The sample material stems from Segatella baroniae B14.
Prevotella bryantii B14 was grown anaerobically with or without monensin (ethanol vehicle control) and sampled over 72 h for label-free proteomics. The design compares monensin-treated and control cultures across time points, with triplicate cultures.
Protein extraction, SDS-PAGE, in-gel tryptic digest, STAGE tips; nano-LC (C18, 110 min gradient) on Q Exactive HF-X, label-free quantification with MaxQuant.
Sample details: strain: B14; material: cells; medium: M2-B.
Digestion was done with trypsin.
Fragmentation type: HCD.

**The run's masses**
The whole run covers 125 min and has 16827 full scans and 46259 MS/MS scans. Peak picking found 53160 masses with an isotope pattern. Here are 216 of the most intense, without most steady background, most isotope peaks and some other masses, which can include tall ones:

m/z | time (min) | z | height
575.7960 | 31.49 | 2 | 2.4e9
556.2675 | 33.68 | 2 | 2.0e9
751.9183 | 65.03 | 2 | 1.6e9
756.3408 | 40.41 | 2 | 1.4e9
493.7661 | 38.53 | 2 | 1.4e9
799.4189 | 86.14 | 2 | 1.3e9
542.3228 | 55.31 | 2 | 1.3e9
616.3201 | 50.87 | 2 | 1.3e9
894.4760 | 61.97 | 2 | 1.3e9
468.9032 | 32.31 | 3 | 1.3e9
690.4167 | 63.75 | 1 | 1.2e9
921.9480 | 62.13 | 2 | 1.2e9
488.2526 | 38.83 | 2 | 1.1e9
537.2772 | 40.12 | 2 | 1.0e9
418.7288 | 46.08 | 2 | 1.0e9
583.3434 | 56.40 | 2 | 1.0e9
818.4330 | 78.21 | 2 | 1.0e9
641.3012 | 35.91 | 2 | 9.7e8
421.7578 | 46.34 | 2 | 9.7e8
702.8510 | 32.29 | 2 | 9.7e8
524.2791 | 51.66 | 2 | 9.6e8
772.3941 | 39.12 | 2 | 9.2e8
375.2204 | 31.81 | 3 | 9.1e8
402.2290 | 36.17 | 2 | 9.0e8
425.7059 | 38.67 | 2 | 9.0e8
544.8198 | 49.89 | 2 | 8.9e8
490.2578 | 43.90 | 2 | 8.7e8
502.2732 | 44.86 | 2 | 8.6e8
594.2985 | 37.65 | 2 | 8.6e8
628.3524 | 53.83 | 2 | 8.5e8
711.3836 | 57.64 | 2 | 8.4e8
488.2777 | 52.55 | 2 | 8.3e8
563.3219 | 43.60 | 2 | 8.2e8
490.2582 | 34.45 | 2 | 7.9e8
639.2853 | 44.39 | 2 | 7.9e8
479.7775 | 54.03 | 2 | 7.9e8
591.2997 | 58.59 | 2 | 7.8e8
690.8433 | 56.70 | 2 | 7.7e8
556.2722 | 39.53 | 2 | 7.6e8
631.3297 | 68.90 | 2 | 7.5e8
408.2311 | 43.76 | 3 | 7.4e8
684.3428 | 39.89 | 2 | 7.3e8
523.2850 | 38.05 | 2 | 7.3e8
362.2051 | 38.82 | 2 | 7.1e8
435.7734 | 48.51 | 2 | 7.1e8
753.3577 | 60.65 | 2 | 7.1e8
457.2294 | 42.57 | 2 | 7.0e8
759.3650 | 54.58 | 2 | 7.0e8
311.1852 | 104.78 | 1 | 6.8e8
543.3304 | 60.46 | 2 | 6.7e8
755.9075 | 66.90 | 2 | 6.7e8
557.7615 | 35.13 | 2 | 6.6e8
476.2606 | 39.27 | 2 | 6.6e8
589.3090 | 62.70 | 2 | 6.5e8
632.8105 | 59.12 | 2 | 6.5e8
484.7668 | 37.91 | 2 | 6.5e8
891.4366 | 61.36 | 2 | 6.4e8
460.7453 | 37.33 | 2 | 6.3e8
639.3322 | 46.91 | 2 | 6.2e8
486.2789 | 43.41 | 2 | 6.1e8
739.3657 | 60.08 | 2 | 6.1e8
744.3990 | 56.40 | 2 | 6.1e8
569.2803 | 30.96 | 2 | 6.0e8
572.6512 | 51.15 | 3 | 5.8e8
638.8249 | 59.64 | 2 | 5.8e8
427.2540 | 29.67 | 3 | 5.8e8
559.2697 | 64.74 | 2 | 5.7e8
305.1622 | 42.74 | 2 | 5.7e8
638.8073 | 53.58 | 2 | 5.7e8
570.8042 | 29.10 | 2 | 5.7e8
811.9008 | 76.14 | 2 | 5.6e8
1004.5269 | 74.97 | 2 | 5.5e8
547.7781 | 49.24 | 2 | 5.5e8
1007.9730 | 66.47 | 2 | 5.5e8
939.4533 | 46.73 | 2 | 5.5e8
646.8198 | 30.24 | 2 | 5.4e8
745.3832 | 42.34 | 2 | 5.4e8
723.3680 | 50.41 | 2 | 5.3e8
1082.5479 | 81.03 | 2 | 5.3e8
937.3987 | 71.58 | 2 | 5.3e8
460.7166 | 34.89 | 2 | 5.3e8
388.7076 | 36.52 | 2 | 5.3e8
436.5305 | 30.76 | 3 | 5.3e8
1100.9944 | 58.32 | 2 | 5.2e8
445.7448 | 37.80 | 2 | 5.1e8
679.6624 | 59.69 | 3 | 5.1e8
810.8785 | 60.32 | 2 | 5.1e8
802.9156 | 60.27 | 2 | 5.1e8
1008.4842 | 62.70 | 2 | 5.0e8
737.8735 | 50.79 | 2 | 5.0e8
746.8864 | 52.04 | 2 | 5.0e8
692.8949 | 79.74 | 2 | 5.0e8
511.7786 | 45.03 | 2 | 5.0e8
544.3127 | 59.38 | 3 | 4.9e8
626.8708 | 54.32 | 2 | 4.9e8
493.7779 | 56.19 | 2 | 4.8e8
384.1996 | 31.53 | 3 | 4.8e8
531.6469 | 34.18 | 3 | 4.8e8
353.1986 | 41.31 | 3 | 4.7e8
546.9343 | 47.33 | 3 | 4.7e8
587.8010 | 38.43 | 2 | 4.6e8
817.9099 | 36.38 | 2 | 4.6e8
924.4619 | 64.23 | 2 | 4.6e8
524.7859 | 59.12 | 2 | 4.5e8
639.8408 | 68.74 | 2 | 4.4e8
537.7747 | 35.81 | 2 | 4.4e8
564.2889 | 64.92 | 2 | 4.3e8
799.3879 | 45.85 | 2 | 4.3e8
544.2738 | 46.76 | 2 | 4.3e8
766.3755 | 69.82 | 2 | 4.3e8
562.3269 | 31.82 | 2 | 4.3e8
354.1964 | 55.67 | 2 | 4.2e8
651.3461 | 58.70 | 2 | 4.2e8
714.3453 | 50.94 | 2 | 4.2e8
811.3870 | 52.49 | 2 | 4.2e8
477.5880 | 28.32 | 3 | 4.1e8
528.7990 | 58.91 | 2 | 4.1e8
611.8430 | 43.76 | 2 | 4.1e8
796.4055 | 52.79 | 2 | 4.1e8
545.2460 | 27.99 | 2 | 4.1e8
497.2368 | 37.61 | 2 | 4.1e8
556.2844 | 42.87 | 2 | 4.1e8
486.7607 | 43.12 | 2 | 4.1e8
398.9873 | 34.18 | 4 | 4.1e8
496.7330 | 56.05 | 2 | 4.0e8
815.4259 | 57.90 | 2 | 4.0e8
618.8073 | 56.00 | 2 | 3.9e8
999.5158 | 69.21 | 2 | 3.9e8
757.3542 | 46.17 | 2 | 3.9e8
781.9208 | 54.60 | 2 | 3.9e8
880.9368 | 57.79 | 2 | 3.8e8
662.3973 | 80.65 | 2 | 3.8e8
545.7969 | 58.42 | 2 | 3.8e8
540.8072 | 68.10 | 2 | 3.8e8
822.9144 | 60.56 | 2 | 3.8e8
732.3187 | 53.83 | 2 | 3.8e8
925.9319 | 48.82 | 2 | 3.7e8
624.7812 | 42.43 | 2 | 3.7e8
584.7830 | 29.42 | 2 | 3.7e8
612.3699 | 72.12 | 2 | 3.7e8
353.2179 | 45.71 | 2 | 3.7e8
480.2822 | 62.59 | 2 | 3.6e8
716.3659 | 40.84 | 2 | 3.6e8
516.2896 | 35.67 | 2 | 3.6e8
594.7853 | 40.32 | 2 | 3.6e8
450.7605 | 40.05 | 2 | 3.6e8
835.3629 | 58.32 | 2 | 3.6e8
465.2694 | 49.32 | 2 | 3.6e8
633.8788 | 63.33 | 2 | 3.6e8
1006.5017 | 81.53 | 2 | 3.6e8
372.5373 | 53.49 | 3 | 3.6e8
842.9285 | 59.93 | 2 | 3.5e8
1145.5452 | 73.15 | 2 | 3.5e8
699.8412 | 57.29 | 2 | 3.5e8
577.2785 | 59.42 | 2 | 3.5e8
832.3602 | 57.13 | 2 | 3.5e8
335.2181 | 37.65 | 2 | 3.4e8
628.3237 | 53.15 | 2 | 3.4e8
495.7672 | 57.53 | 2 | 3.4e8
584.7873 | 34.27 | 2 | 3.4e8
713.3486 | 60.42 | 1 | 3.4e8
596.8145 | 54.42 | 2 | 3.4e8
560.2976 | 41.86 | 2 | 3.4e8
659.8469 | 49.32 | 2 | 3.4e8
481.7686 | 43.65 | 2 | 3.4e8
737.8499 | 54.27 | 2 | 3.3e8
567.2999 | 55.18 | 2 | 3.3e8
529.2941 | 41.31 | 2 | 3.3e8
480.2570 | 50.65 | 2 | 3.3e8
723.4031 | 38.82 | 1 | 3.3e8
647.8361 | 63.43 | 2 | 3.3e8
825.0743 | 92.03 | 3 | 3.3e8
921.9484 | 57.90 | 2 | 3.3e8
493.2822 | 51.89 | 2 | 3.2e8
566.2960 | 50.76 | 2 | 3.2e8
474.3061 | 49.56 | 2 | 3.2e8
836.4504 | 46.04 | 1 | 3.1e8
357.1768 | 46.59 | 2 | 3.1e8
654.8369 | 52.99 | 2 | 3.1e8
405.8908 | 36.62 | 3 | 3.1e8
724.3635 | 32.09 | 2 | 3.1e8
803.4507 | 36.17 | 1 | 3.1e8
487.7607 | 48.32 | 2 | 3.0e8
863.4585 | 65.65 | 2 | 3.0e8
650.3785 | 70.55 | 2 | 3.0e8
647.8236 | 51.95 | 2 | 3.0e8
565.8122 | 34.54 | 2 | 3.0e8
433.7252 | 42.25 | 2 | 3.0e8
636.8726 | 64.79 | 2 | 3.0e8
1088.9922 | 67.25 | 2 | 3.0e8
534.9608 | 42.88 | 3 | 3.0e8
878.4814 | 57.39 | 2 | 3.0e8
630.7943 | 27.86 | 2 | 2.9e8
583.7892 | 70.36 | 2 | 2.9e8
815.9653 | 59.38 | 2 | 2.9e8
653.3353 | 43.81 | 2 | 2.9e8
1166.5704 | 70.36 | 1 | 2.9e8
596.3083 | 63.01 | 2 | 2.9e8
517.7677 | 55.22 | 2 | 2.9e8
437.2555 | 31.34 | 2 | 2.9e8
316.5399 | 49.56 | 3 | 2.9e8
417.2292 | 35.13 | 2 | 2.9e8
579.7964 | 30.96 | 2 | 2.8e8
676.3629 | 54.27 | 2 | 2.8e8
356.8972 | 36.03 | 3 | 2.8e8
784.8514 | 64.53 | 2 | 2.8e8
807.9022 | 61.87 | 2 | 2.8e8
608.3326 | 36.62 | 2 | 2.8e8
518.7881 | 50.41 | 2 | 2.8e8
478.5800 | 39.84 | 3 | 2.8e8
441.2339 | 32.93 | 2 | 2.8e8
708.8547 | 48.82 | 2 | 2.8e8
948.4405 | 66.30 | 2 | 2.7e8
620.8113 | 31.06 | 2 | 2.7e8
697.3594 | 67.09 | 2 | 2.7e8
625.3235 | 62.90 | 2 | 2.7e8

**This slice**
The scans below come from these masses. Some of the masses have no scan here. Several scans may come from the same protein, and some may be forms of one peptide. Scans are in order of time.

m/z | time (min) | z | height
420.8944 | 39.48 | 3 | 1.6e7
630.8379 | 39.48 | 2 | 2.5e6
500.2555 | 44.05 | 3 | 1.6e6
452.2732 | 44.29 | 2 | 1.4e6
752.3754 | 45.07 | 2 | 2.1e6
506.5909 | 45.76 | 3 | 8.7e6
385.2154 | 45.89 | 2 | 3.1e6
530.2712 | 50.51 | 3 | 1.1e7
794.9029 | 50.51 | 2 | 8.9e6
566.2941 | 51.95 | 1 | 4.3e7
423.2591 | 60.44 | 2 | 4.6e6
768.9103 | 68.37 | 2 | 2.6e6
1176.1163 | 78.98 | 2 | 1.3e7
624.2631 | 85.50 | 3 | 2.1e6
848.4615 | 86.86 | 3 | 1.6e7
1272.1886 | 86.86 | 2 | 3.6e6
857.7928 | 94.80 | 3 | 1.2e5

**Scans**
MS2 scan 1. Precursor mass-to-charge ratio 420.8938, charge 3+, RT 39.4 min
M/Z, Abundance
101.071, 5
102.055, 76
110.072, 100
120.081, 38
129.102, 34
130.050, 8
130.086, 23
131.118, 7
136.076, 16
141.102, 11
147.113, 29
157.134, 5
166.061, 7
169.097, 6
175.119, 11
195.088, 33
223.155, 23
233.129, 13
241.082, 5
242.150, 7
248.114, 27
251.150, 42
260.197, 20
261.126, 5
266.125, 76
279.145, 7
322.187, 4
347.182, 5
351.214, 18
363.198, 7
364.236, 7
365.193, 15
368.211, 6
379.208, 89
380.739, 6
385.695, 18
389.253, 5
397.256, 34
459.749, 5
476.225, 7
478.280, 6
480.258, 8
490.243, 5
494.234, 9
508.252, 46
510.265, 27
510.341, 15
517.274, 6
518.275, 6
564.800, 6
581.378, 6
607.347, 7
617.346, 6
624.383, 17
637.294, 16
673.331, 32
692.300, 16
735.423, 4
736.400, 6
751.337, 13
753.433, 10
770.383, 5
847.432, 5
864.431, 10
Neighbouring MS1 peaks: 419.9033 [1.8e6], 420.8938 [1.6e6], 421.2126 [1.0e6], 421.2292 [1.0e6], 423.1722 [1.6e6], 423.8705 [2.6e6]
Sequences that fit:
- HGALEENIHIK, 99%
From: 6,7-dimethyl-8-ribityllumazine synthase (ribH, D8DTB2, Segatella baroniae)
Identified fragments: 147.113 -> y(1); 260.197 -> y(2); 397.256 -> y(3); 510.341 -> y(4); 624.383 -> y(5); 753.433 -> y(6); 195.088 -> b(2); 266.125 -> b(3); 379.208 -> b(4); 508.252 -> b(5); 637.294 -> b(6); 751.337 -> b(7); 129.102 -> y(1)-H2O; 130.086 -> y(1)-NH3; 736.400 -> y(6)-NH3; 368.211 -> y(6)-H2O²⁺; 248.114 -> b(3)-H2O; 490.243 -> b(5)-H2O; 351.214 -> a(4); 480.258 -> a(5); 223.155 -> int. IH-CO; 242.150 -> int. GAL; 251.150 -> int. IH; 364.236 -> int. IHI; 365.193 -> int. NIH; 478.280 -> int. NIHI; 494.234 -> int. ENIH; 102.055 -> immonium E; 110.072 -> immonium H

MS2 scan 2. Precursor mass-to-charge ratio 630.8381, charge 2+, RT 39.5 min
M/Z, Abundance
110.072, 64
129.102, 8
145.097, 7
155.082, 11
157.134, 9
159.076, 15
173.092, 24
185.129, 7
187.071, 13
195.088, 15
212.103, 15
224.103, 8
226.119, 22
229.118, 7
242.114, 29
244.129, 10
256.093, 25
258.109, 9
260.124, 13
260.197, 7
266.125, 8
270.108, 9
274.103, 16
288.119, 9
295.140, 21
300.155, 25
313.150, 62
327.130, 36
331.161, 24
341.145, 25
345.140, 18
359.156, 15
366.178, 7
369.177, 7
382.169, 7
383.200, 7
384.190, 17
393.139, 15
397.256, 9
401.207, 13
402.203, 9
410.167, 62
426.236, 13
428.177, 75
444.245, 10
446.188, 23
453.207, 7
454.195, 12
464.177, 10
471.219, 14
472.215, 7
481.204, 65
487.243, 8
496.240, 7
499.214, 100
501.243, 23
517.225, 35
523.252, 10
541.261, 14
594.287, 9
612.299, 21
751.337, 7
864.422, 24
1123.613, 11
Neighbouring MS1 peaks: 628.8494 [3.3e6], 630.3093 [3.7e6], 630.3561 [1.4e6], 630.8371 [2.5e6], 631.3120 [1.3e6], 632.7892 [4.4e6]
The same neutral mass as scan 1, in a different charge state and at about the same time. Recurring here: that scan's b(2), b(3), b(7), y(2) and y(3).
Sequences that fit:
- HGALEENIHIK, 90%
From: 6,7-dimethyl-8-ribityllumazine synthase (ribH, D8DTB2, Segatella baroniae)
Identified fragments: 260.197 -> y(2); 397.256 -> y(3); 1123.613 -> y(10); 195.088 -> b(2); 266.125 -> b(3); 751.337 -> b(7); 864.422 -> b(8); 501.243 -> b(9)²⁺; 129.102 -> y(1)-H2O; 110.072 -> immonium H

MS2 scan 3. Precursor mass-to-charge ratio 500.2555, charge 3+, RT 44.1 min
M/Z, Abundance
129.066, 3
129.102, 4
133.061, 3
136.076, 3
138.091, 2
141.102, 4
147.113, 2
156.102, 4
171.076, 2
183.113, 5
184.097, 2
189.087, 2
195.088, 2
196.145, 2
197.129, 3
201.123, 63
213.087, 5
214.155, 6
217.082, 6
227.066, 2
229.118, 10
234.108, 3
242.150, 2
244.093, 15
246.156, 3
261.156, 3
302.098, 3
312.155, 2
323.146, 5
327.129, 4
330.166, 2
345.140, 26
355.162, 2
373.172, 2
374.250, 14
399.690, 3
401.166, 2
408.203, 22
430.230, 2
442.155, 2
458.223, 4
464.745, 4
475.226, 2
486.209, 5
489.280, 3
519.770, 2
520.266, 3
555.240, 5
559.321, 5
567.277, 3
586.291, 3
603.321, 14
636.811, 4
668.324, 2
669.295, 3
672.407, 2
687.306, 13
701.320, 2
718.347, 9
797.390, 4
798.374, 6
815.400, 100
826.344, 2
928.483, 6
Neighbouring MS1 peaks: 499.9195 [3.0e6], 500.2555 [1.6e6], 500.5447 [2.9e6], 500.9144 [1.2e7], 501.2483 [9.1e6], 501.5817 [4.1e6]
Sequences that fit:
- GHQYPDQINALNK with an M+1 precursor, 80%
- none of these, 20%
From: Endo-1,4-beta-xylanase B (PBR_1477, D8DTP9, Segatella baroniae), if the peptide is right
Identified fragments: 147.113 -> y(1); 261.156 -> y(2); 559.321 -> y(5); 672.407 -> y(6); 195.088 -> b(2); 323.146 -> b(3); 486.209 -> b(4); 826.344 -> b(7); 129.102 -> y(1)-H2O; 136.076 -> immonium Y

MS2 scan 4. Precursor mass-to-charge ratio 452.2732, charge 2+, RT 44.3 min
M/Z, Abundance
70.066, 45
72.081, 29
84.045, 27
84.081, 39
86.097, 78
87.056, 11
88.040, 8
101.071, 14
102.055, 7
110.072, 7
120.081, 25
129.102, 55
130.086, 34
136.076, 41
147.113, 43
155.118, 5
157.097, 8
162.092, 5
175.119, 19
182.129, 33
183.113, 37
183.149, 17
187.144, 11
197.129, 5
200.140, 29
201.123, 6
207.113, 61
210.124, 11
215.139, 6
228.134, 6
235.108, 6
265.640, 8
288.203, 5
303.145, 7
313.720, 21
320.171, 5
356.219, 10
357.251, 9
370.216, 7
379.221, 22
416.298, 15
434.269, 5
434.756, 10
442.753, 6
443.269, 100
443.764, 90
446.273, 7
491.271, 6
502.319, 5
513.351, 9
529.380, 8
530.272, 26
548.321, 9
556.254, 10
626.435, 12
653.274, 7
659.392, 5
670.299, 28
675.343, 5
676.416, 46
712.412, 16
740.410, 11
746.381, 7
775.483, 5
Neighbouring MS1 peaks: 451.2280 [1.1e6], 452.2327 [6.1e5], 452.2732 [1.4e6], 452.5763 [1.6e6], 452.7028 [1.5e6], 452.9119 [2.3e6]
Sequences that fit: unknown

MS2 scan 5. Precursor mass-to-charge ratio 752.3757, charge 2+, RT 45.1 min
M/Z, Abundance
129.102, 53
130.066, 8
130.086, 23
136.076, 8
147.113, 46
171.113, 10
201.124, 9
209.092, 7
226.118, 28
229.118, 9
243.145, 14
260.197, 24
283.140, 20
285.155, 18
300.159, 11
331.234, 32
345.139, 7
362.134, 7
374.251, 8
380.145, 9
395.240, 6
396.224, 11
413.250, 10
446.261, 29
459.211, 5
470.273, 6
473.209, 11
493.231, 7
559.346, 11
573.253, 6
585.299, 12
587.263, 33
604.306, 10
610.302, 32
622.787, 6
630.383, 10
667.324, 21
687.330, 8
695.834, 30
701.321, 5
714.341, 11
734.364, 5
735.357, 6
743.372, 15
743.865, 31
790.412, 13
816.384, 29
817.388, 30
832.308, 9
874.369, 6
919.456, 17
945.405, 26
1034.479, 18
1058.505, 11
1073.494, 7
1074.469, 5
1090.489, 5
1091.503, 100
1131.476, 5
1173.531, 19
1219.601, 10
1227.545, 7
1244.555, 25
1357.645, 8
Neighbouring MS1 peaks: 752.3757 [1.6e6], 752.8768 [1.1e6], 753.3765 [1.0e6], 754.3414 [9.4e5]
Sequences that fit:
- LGNKGDEC(cam)AIDAIK, 99%
From: 6,7-dimethyl-8-ribityllumazine synthase (ribH, D8DTB2, Segatella baroniae)
Identified fragments: 147.113 -> y(1); 260.197 -> y(2); 331.234 -> y(3); 446.261 -> y(4); 559.346 -> y(5); 630.383 -> y(6); 790.412 -> y(7); 919.456 -> y(8); 1034.479 -> y(9); 1091.503 -> y(10); 1219.601 -> y(11); 610.302 -> y(11)²⁺; 667.324 -> y(12)²⁺; 695.834 -> y(13)²⁺; 171.113 -> b(2); 285.155 -> b(3); 413.250 -> b(4); 470.273 -> b(5); 585.299 -> b(6); 714.341 -> b(7); 874.369 -> b(8); 945.405 -> b(9); 473.209 -> b(9)²⁺; 1173.531 -> b(11); 587.263 -> b(11)²⁺; 1244.555 -> b(12); 622.787 -> b(12)²⁺; 1357.645 -> b(13); 129.102 -> y(1)-H2O; 130.086 -> y(1)-NH3; 1073.494 -> y(10)-H2O; 1074.469 -> y(10)-NH3; 395.240 -> b(4)-H2O; 396.224 -> b(4)-NH3; 743.372 -> parent-H2O²⁺; 743.865 -> parent-NH3²⁺; 201.124 -> int. ID-CO; 229.118 -> int. ID; 243.145 -> int. NK

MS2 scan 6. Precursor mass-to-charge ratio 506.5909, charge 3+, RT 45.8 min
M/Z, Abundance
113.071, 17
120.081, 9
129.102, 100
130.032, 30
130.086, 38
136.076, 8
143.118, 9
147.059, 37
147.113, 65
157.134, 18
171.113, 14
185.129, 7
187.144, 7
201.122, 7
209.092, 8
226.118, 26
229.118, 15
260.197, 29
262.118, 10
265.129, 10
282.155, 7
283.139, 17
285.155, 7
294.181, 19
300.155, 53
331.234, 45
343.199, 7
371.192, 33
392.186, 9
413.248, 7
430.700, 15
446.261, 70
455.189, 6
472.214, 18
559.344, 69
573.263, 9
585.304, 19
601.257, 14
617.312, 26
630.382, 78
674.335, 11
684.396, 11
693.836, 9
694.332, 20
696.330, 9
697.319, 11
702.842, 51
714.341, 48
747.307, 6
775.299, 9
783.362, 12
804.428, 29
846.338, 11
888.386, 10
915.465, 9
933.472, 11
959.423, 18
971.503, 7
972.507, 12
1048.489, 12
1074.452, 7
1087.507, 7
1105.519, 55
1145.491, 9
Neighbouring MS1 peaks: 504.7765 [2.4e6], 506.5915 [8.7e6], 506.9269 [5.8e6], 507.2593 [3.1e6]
Relative to scan 5, the neutral mass is about 14.01 Da heavier. Recurring here: scan 5's b(6), b(7), y(1), y(2), y(3), y(4), y(5) and y(6). Moved by the same mass: scan 5's b(8) to 888.386, b(9) to 959.423, y(7) to 804.428, y(8) to 933.472, y(9) to 1048.489.
Sequences that fit:
- LGNKGDEC(pam)AIDAIK, 90%
From: 6,7-dimethyl-8-ribityllumazine synthase (ribH, D8DTB2, Segatella baroniae)
Identified fragments: 147.113 -> y(1); 260.197 -> y(2); 331.234 -> y(3); 446.261 -> y(4); 559.344 -> y(5); 630.382 -> y(6); 804.428 -> y(7); 933.472 -> y(8); 1048.489 -> y(9); 1105.519 -> y(10); 617.312 -> y(11)²⁺; 674.335 -> y(12)²⁺; 702.842 -> y(13)²⁺; 171.113 -> b(2); 285.155 -> b(3); 413.248 -> b(4); 585.304 -> b(6); 714.341 -> b(7); 888.386 -> b(8); 959.423 -> b(9); 129.102 -> y(1)-H2O; 130.086 -> y(1)-NH3; 915.465 -> y(8)-H2O; 1087.507 -> y(10)-H2O; 693.836 -> y(13)-H2O²⁺; 694.332 -> y(13)-NH3²⁺; 696.330 -> b(7)-H2O; 697.319 -> b(7)-NH3; 143.118 -> a(2); 157.134 -> int. AI-CO; 185.129 -> int. AI; 201.122 -> int. ID-CO; 229.118 -> int. ID; 300.155 -> int. AID; 371.192 -> int. AIDA

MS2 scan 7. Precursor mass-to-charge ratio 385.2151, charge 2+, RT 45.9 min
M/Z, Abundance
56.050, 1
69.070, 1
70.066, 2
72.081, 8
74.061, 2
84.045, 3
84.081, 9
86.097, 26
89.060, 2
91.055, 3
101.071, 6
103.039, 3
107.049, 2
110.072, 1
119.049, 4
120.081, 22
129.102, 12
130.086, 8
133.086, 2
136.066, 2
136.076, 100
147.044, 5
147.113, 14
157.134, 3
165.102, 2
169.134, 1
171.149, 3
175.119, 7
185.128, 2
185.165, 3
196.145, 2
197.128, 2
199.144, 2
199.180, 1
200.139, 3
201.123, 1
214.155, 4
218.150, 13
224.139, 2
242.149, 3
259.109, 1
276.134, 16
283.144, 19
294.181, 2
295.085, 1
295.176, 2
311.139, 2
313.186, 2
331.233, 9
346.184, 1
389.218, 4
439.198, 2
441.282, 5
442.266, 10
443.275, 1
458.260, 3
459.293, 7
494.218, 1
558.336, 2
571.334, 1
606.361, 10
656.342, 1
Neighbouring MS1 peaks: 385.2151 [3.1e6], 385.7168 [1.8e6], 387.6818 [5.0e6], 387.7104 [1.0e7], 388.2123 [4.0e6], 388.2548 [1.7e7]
Sequences that fit: no confident match

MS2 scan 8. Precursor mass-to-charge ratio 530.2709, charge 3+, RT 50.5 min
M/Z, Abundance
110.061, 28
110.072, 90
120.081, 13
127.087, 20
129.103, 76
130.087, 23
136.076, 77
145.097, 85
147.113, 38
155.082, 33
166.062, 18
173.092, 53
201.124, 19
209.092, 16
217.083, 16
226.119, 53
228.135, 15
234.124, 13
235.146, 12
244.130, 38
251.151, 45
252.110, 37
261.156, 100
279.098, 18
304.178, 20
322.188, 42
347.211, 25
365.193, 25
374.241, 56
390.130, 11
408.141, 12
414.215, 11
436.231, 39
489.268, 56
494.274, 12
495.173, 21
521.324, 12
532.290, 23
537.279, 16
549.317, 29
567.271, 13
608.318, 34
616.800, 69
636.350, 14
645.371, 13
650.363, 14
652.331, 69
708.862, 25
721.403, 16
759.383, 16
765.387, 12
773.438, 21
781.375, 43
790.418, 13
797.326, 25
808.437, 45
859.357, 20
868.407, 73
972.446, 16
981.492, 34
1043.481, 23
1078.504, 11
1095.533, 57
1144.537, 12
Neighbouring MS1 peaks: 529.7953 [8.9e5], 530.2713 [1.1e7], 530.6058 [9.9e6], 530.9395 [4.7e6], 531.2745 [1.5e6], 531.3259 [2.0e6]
Sequences that fit:
- ATALHNLSEYDINK, 99%
From: 6,7-dimethyl-8-ribityllumazine synthase (ribH, D8DTB2, Segatella baroniae)
Identified fragments: 147.113 -> y(1); 261.156 -> y(2); 374.241 -> y(3); 489.268 -> y(4); 652.331 -> y(5); 781.375 -> y(6); 868.407 -> y(7); 981.492 -> y(8); 1095.533 -> y(9); 616.800 -> y(10)²⁺; 708.862 -> y(12)²⁺; 759.383 -> y(13)²⁺; 173.092 -> b(2); 244.130 -> b(3); 494.274 -> b(5); 608.318 -> b(6); 721.403 -> b(7); 808.437 -> b(8); 129.103 -> y(1)-H2O; 130.087 -> y(1)-NH3; 1078.504 -> y(9)-NH3; 155.082 -> b(2)-H2O; 226.119 -> b(3)-H2O; 790.418 -> b(8)-H2O; 145.097 -> a(2); 201.124 -> int. LS; 217.083 -> int. SE; 228.135 -> int. NL; 251.151 -> int. LH; 252.110 -> int. HN; 279.098 -> int. YD; 322.188 -> int. ALH; 365.193 -> int. LHN; 390.130 -> int. EYD-H2O; 408.141 -> int. EYD; 436.231 -> int. ALHN; 495.173 -> int. SEYD; 110.072 -> immonium H; 136.076 -> immonium Y

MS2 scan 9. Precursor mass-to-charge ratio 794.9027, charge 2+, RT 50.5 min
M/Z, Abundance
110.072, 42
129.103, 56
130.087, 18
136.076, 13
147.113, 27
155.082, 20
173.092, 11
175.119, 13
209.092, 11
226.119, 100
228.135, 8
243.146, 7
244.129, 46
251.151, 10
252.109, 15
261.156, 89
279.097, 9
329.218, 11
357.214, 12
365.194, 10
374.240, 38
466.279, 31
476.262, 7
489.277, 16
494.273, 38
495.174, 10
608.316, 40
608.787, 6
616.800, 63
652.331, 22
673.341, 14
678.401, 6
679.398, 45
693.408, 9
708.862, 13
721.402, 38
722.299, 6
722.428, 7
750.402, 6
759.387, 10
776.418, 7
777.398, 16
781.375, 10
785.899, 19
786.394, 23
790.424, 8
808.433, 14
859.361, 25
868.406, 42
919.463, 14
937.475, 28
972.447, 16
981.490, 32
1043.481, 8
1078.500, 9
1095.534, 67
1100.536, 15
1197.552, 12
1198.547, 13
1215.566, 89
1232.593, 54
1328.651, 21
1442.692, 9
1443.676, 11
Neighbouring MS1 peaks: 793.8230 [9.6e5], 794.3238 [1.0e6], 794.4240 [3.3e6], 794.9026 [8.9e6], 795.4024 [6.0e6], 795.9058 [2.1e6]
Same neutral mass as scan 8, at another charge and at about the same time. The peaks in common include that scan's y(5), y(6), y(7), y(8), y(9), y(10)²⁺, y(12)²⁺ and y(13)²⁺.
Sequences that fit:
- ATALHNLSEYDINK, 99%
From: 6,7-dimethyl-8-ribityllumazine synthase (ribH, D8DTB2, Segatella baroniae)
Identified fragments: 147.113 -> y(1); 261.156 -> y(2); 374.240 -> y(3); 652.331 -> y(5); 781.375 -> y(6); 868.406 -> y(7); 981.490 -> y(8); 1095.534 -> y(9); 1232.593 -> y(10); 616.800 -> y(10)²⁺; 673.341 -> y(11)²⁺; 708.862 -> y(12)²⁺; 759.387 -> y(13)²⁺; 173.092 -> b(2); 244.129 -> b(3); 357.214 -> b(4); 494.273 -> b(5); 608.316 -> b(6); 721.402 -> b(7); 808.433 -> b(8); 937.475 -> b(9); 1100.536 -> b(10); 1215.566 -> b(11); 1328.651 -> b(12); 1442.692 -> b(13); 129.103 -> y(1)-H2O; 130.087 -> y(1)-NH3; 243.146 -> y(2)-H2O; 1078.500 -> y(9)-NH3; 155.082 -> b(2)-H2O; 226.119 -> b(3)-H2O; 476.262 -> b(5)-H2O; 790.424 -> b(8)-H2O; 919.463 -> b(9)-H2O; 1197.552 -> b(11)-H2O; 1198.547 -> b(11)-NH3; 329.218 -> a(4); 466.279 -> a(5); 693.408 -> a(7); 785.899 -> parent-H2O²⁺; 786.394 -> parent-NH3²⁺; 228.135 -> int. NL; 251.151 -> int. LH; 252.109 -> int. HN; 279.097 -> int. YD; 365.194 -> int. LHN; 495.174 -> int. SEYD; 110.072 -> immonium H; 136.076 -> immonium Y

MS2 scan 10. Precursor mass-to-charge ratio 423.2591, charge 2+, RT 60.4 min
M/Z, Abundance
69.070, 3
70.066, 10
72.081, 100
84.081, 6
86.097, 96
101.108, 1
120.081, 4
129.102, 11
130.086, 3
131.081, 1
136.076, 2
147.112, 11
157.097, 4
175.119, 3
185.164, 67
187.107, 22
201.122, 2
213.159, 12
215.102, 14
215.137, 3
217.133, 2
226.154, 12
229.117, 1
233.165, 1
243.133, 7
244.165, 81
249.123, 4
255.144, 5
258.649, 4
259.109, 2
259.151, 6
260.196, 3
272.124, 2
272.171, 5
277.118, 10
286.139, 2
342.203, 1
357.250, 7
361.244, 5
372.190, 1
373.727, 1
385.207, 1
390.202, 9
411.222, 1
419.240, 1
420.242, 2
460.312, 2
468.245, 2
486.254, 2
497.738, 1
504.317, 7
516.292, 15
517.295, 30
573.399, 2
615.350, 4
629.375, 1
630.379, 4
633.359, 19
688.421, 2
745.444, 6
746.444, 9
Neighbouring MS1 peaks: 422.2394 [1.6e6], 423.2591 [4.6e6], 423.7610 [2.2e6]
Sequences that fit:
- VIEFLPK, 99%
From: Endo-1,4-beta-xylanase B (PBR_1477, D8DTP9, Segatella baroniae)
Identified fragments: 147.112 -> y(1); 244.165 -> y(2); 357.250 -> y(3); 504.317 -> y(4); 633.359 -> y(5); 746.444 -> y(6); 373.727 -> y(6)²⁺; 213.159 -> b(2); 342.203 -> b(3); 129.102 -> y(1)-H2O; 130.086 -> y(1)-NH3; 226.154 -> y(2)-H2O; 615.350 -> y(5)-H2O; 185.164 -> a(2); 215.137 -> int. IE-CO; 243.133 -> int. IE; 249.123 -> int. EF-CO; 259.109 -> int. EF-H2O; 277.118 -> int. EF; 372.190 -> int. IEF-H2O; 390.202 -> int. IEF; 70.066 -> immonium P; 72.081 -> immonium V; 84.081 -> immonium K-NH3; 86.097 -> immonium L/I; 101.108 -> immonium K; 120.081 -> immonium F

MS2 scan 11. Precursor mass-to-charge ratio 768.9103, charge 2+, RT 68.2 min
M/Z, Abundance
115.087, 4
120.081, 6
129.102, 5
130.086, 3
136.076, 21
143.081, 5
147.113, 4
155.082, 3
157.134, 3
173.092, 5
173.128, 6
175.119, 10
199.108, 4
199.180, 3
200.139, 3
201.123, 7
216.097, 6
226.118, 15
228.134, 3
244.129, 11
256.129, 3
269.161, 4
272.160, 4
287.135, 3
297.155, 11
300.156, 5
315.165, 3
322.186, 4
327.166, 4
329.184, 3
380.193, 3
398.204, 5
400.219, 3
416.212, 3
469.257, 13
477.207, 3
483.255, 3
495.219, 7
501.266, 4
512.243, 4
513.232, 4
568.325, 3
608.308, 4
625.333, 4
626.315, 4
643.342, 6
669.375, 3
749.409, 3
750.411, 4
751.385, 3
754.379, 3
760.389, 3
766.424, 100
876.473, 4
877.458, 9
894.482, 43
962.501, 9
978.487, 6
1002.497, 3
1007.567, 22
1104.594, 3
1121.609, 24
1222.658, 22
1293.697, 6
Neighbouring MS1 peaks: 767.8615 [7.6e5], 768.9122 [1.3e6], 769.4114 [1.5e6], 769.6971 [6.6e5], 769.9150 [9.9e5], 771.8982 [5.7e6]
Sequences that fit:
- AATATNLQPTVFFR, 75%
- none of these, 25%
Identified fragments: 175.119 -> y(1); 322.186 -> y(2); 469.257 -> y(3); 568.325 -> y(4); 669.375 -> y(5); 766.424 -> y(6); 894.482 -> y(7); 1007.567 -> y(8); 1121.609 -> y(9); 1222.658 -> y(10); 1293.697 -> y(11); 143.081 -> b(2); 244.129 -> b(3); 315.165 -> b(4); 416.212 -> b(5); 643.342 -> b(7); 876.473 -> y(7)-H2O; 877.458 -> y(7)-NH3; 226.118 -> b(3)-H2O; 297.155 -> b(4)-H2O; 398.204 -> b(5)-H2O; 512.243 -> b(6)-H2O; 513.232 -> b(6)-NH3; 625.333 -> b(7)-H2O; 626.315 -> b(7)-NH3; 754.379 -> b(8)-NH3; 115.087 -> a(2); 155.082 -> int. AT-H2O; 173.092 -> int. AT; 173.128 -> int. TV-CO; 199.108 -> int. PT; 200.139 -> int. NL-CO; 201.123 -> int. TV; 216.097 -> int. TN; 228.134 -> int. NL; 287.135 -> int. ATN; 327.166 -> int. QPT; 329.184 -> int. TNL; 400.219 -> int. ATNL; 120.081 -> immonium F

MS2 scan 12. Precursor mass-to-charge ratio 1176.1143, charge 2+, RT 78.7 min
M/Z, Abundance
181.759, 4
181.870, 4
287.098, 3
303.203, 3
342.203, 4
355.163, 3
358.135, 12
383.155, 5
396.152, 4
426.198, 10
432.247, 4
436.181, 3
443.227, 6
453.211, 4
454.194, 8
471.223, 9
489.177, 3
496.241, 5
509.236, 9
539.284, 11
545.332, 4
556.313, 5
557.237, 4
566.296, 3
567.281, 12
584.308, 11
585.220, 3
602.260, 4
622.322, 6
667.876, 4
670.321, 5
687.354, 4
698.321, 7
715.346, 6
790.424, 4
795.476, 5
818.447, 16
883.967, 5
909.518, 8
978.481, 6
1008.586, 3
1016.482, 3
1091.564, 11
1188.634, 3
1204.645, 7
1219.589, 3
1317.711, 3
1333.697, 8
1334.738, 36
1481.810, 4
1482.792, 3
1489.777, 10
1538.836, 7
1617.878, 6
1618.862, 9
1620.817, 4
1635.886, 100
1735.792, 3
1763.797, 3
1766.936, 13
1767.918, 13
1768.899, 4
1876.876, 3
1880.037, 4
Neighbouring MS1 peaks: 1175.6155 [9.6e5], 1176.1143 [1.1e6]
Sequences that fit: no peptide assigned
Part of the spectrum fits: AGNDLLMPGFPTQVNHIIEGVK (2+, m/z 1175.61): 303.203 -> y(3); 358.135 -> b(4); 432.247 -> y(4); 471.223 -> b(5); 545.332 -> y(5); 715.346 -> b(7); 795.476 -> y(7); 909.518 -> y(8); 1008.586 -> y(9); 1016.482 -> b(10); 1334.738 -> y(12); 1481.810 -> y(13); 1538.836 -> y(14); 1635.886 -> y(15); 1766.936 -> y(16)

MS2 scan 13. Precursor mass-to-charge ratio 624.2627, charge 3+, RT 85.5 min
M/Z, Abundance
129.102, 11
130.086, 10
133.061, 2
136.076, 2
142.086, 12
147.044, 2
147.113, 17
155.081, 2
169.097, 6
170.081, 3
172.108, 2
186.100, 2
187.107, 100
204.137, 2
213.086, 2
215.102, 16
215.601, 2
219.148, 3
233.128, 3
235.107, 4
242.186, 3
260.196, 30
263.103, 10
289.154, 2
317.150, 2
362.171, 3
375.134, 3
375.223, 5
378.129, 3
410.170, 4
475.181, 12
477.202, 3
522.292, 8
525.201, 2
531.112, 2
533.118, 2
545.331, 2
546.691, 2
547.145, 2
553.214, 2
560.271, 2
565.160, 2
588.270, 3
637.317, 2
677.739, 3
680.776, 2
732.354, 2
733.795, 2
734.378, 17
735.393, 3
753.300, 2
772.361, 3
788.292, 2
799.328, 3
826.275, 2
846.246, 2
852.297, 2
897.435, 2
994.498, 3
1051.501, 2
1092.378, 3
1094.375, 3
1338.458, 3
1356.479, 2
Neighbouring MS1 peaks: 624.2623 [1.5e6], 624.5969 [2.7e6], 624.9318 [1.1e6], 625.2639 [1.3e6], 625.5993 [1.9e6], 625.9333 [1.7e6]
Sequences that fit: no reliable match

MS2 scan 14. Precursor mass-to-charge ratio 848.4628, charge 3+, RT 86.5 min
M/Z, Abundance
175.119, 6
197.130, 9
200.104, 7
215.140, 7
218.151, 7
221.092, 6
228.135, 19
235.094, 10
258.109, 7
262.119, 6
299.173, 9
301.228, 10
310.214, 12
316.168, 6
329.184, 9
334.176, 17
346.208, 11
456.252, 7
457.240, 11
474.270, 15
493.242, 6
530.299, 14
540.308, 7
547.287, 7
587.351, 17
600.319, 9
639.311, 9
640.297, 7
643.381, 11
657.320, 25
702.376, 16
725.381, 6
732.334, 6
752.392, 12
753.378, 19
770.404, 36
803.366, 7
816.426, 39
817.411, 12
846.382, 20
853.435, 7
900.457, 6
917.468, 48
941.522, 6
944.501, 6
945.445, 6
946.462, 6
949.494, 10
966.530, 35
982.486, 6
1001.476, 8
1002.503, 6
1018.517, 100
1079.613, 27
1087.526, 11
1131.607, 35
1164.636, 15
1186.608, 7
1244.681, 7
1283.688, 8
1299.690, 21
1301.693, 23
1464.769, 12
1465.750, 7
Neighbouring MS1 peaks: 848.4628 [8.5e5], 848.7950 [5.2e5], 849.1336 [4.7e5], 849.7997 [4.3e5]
Sequences that fit:
- LNATQEIPVIYGLLTTNDLQQAK, 99%
From: 6,7-dimethyl-8-ribityllumazine synthase (ribH, D8DTB2, Segatella baroniae)
Identified fragments: 218.151 -> y(2); 346.208 -> y(3); 474.270 -> y(4); 587.351 -> y(5); 702.376 -> y(6); 816.426 -> y(7); 917.468 -> y(8); 1018.517 -> y(9); 1131.607 -> y(10); 1244.681 -> y(11); 1301.693 -> y(12); 1464.769 -> y(13); 228.135 -> b(2); 299.173 -> b(3); 657.320 -> b(6); 770.404 -> b(7); 966.530 -> b(9); 1079.613 -> b(10); 1299.690 -> b(12); 329.184 -> y(3)-NH3; 457.240 -> y(4)-NH3; 900.457 -> y(8)-NH3; 1001.476 -> y(9)-NH3; 1283.688 -> y(12)-H2O; 639.311 -> b(6)-H2O; 640.297 -> b(6)-NH3; 752.392 -> b(7)-H2O; 753.378 -> b(7)-NH3; 949.494 -> b(9)-NH3; 197.130 -> int. PV; 200.104 -> int. QA; 215.140 -> int. LT; 221.092 -> int. YG; 258.109 -> int. QE; 310.214 -> int. IPV; 334.176 -> int. IYG; 530.299 -> int. PVIYG; 643.381 -> int. PVIYGL

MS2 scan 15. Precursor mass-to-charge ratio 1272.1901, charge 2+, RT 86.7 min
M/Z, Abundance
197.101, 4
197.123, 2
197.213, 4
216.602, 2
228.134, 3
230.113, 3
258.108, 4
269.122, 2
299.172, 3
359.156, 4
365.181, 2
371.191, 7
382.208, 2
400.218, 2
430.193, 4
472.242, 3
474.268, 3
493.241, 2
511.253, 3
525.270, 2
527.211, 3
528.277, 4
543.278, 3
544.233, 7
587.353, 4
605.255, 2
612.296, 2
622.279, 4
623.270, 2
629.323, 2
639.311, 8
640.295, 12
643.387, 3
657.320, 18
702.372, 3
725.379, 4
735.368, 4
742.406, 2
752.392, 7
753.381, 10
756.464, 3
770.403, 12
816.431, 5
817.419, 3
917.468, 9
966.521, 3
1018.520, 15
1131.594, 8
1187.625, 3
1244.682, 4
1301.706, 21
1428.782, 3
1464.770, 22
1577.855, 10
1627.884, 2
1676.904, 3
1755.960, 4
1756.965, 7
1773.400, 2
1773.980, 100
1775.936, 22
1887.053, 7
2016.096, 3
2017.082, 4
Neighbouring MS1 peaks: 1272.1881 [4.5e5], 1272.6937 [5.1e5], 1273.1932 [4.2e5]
The same neutral mass as scan 14, in a different charge state and at about the same time. The peaks in common include that scan's y(6), y(7), y(8), y(9), y(10), y(11), y(12) and y(13).
Sequences that fit:
- LNATQEIPVIYGLLTTNDLQQAK, 99%
From: 6,7-dimethyl-8-ribityllumazine synthase (ribH, D8DTB2, Segatella baroniae)
Identified fragments: 474.268 -> y(4); 587.353 -> y(5); 702.372 -> y(6); 816.431 -> y(7); 917.468 -> y(8); 1018.520 -> y(9); 1131.594 -> y(10); 1244.682 -> y(11); 1301.706 -> y(12); 1464.770 -> y(13); 1577.855 -> y(14); 1676.904 -> y(15); 1773.980 -> y(16); 1887.053 -> y(17); 2016.096 -> y(18); 228.134 -> b(2); 299.172 -> b(3); 400.218 -> b(4); 528.277 -> b(5); 657.320 -> b(6); 770.403 -> b(7); 966.521 -> b(9); 1755.960 -> y(16)-H2O; 1756.965 -> y(16)-NH3; 382.208 -> b(4)-H2O; 511.253 -> b(5)-NH3; 639.311 -> b(6)-H2O; 640.295 -> b(6)-NH3; 752.392 -> b(7)-H2O; 753.381 -> b(7)-NH3; 629.323 -> a(6); 742.406 -> a(7); 230.113 -> int. TQ; 258.108 -> int. QE; 359.156 -> int. TQE; 371.191 -> int. QEI; 430.193 -> int. ATQE; 472.242 -> int. TQEI

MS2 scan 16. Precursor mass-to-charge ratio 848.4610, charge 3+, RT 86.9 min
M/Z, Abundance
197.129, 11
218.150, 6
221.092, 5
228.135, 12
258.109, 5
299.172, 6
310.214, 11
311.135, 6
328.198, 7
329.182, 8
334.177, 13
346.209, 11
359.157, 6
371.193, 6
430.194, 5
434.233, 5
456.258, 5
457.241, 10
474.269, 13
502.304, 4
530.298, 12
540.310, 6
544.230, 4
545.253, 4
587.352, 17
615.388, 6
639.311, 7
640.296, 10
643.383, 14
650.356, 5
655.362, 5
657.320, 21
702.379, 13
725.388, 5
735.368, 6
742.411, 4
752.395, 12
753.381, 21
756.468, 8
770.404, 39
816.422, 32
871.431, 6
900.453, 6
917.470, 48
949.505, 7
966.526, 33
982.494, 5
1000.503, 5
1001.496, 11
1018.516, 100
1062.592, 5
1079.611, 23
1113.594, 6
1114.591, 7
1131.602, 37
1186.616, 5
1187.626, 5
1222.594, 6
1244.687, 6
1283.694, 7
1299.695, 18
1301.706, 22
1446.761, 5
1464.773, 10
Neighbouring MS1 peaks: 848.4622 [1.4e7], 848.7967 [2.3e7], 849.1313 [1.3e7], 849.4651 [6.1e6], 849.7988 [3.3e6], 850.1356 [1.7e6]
The same neutral mass as scan 15, in a different charge state and at about the same time. Recurring here: that scan's y(6), y(7), y(8), y(9), y(10), y(11), y(12) and y(13).
Sequences that fit:
- LNATQEIPVIYGLLTTNDLQQAK, 99%
From: 6,7-dimethyl-8-ribityllumazine synthase (ribH, D8DTB2, Segatella baroniae)
Identified fragments: 218.150 -> y(2); 346.209 -> y(3); 474.269 -> y(4); 587.352 -> y(5); 702.379 -> y(6); 816.422 -> y(7); 917.470 -> y(8); 1018.516 -> y(9); 1131.602 -> y(10); 1244.687 -> y(11); 1301.706 -> y(12); 1464.773 -> y(13); 228.135 -> b(2); 299.172 -> b(3); 657.320 -> b(6); 770.404 -> b(7); 966.526 -> b(9); 1079.611 -> b(10); 1299.695 -> b(12); 328.198 -> y(3)-H2O; 329.182 -> y(3)-NH3; 456.258 -> y(4)-H2O; 457.241 -> y(4)-NH3; 1000.503 -> y(9)-H2O; 1001.496 -> y(9)-NH3; 1113.594 -> y(10)-H2O; 1283.694 -> y(12)-H2O; 1446.761 -> y(13)-H2O; 639.311 -> b(6)-H2O; 640.296 -> b(6)-NH3; 752.395 -> b(7)-H2O; 753.381 -> b(7)-NH3; 949.505 -> b(9)-NH3; 1062.592 -> b(10)-NH3; 742.411 -> a(7); 197.129 -> int. PV; 221.092 -> int. YG; 258.109 -> int. QE; 310.214 -> int. IPV; 334.177 -> int. IYG; 359.157 -> int. TQE; 371.193 -> int. QEI; 430.194 -> int. ATQE; 530.298 -> int. PVIYG; 643.383 -> int. PVIYGL; 1114.591 -> y(10)-H2O iso1

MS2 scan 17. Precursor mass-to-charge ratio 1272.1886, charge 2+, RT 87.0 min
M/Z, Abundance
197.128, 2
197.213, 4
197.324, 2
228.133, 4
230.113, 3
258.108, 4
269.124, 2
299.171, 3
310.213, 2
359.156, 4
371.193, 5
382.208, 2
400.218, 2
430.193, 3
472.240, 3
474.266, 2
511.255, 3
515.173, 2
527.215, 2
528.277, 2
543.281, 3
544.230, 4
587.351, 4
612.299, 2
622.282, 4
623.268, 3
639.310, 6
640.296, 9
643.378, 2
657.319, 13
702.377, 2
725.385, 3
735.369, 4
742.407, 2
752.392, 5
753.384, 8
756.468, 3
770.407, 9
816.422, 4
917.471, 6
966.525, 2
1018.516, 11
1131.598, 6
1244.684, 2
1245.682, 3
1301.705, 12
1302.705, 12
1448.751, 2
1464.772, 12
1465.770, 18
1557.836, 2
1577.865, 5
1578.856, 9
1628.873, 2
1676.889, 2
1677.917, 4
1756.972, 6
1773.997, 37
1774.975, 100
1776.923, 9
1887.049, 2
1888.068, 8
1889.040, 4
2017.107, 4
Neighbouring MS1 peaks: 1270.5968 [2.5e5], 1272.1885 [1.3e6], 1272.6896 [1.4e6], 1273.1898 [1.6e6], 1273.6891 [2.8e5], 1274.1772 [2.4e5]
Same neutral mass as scan 16, in a different charge state and at about the same time. Shared peaks include that scan's y(6), y(7), y(8), y(9), y(10), y(11), y(12) and y(13).
Sequences that fit:
- LNATQEIPVIYGLLTTNDLQQAK, 99%
From: 6,7-dimethyl-8-ribityllumazine synthase (ribH, D8DTB2, Segatella baroniae)
Identified fragments: 474.266 -> y(4); 587.351 -> y(5); 702.377 -> y(6); 816.422 -> y(7); 917.471 -> y(8); 1018.516 -> y(9); 1131.598 -> y(10); 1244.684 -> y(11); 1301.705 -> y(12); 1464.772 -> y(13); 1577.865 -> y(14); 1887.049 -> y(17); 228.133 -> b(2); 299.171 -> b(3); 400.218 -> b(4); 528.277 -> b(5); 657.319 -> b(6); 770.407 -> b(7); 966.525 -> b(9); 382.208 -> b(4)-H2O; 511.255 -> b(5)-NH3; 639.310 -> b(6)-H2O; 640.296 -> b(6)-NH3; 752.392 -> b(7)-H2O; 753.384 -> b(7)-NH3; 742.407 -> a(7); 197.128 -> int. PV; 230.113 -> int. TQ; 258.108 -> int. QE; 310.213 -> int. IPV; 359.156 -> int. TQE; 371.193 -> int. QEI; 430.193 -> int. ATQE; 472.240 -> int. TQEI; 643.378 -> int. PVIYGL; 1245.682 -> y(11) iso1; 1302.705 -> y(12) iso1; 1465.770 -> y(13) iso1; 1578.856 -> y(14) iso1

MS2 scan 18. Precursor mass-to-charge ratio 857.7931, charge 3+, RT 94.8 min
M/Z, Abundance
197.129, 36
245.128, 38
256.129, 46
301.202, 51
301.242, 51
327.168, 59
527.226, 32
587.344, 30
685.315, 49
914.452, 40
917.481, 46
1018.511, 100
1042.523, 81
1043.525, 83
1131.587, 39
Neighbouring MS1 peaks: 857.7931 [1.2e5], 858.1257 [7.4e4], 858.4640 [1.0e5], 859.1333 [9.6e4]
Sequences that fit:
- (fo)-LNATQEIPVIYGLLTTNDLQQAK, 40%
- none of these, 60%
From: 6,7-dimethyl-8-ribityllumazine synthase (ribH, D8DTB2, Segatella baroniae), if the peptide is right
Identified fragments: 587.344 -> y(5); 917.481 -> y(8); 1018.511 -> y(9); 1131.587 -> y(10); 256.129 -> b(2); 327.168 -> b(3); 685.315 -> b(6); 197.129 -> int. PV

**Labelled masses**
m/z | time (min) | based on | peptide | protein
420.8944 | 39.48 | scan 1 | HGALEENIHIK | ribH
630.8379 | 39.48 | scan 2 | HGALEENIHIK | ribH
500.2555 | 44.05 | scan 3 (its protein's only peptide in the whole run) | GHQYPDQINALNK with an M+1 precursor (uncertain) | Endo-1,4-beta-xylanase B (D8DTP9), if the peptide is right (rests on one peptide)
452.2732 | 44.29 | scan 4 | unassigned | -
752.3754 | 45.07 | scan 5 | LGNKGDEC(cam)AIDAIK | ribH
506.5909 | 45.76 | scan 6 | LGNKGDEC(pam)AIDAIK | ribH
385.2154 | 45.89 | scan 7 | unassigned | -
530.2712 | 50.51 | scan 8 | ATALHNLSEYDINK | ribH
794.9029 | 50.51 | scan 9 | ATALHNLSEYDINK | ribH
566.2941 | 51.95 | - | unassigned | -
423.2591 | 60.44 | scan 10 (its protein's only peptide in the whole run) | VIEFLPK | Endo-1,4-beta-xylanase B (D8DTP9) (rests on one peptide)
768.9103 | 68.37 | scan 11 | AATATNLQPTVFFR (uncertain) | -
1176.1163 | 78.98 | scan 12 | unassigned | -
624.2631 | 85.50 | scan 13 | unassigned | -
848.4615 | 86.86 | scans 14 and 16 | LNATQEIPVIYGLLTTNDLQQAK | ribH
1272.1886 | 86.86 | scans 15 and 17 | LNATQEIPVIYGLLTTNDLQQAK | ribH
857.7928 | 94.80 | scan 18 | (fo)-LNATQEIPVIYGLLTTNDLQQAK (only a guess) | ribH, if the peptide is right

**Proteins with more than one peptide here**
- Scans 1, 2, 5, 6, 8, 9, 14, 15, 16 and 17: 4 peptides of 6,7-dimethyl-8-ribityllumazine synthase (ribH, D8DTB2, Segatella baroniae). These scans cover residues 2-15, 50-60, 112-134 and 141-154 of its 158 residues. Scan 18 may belong here too.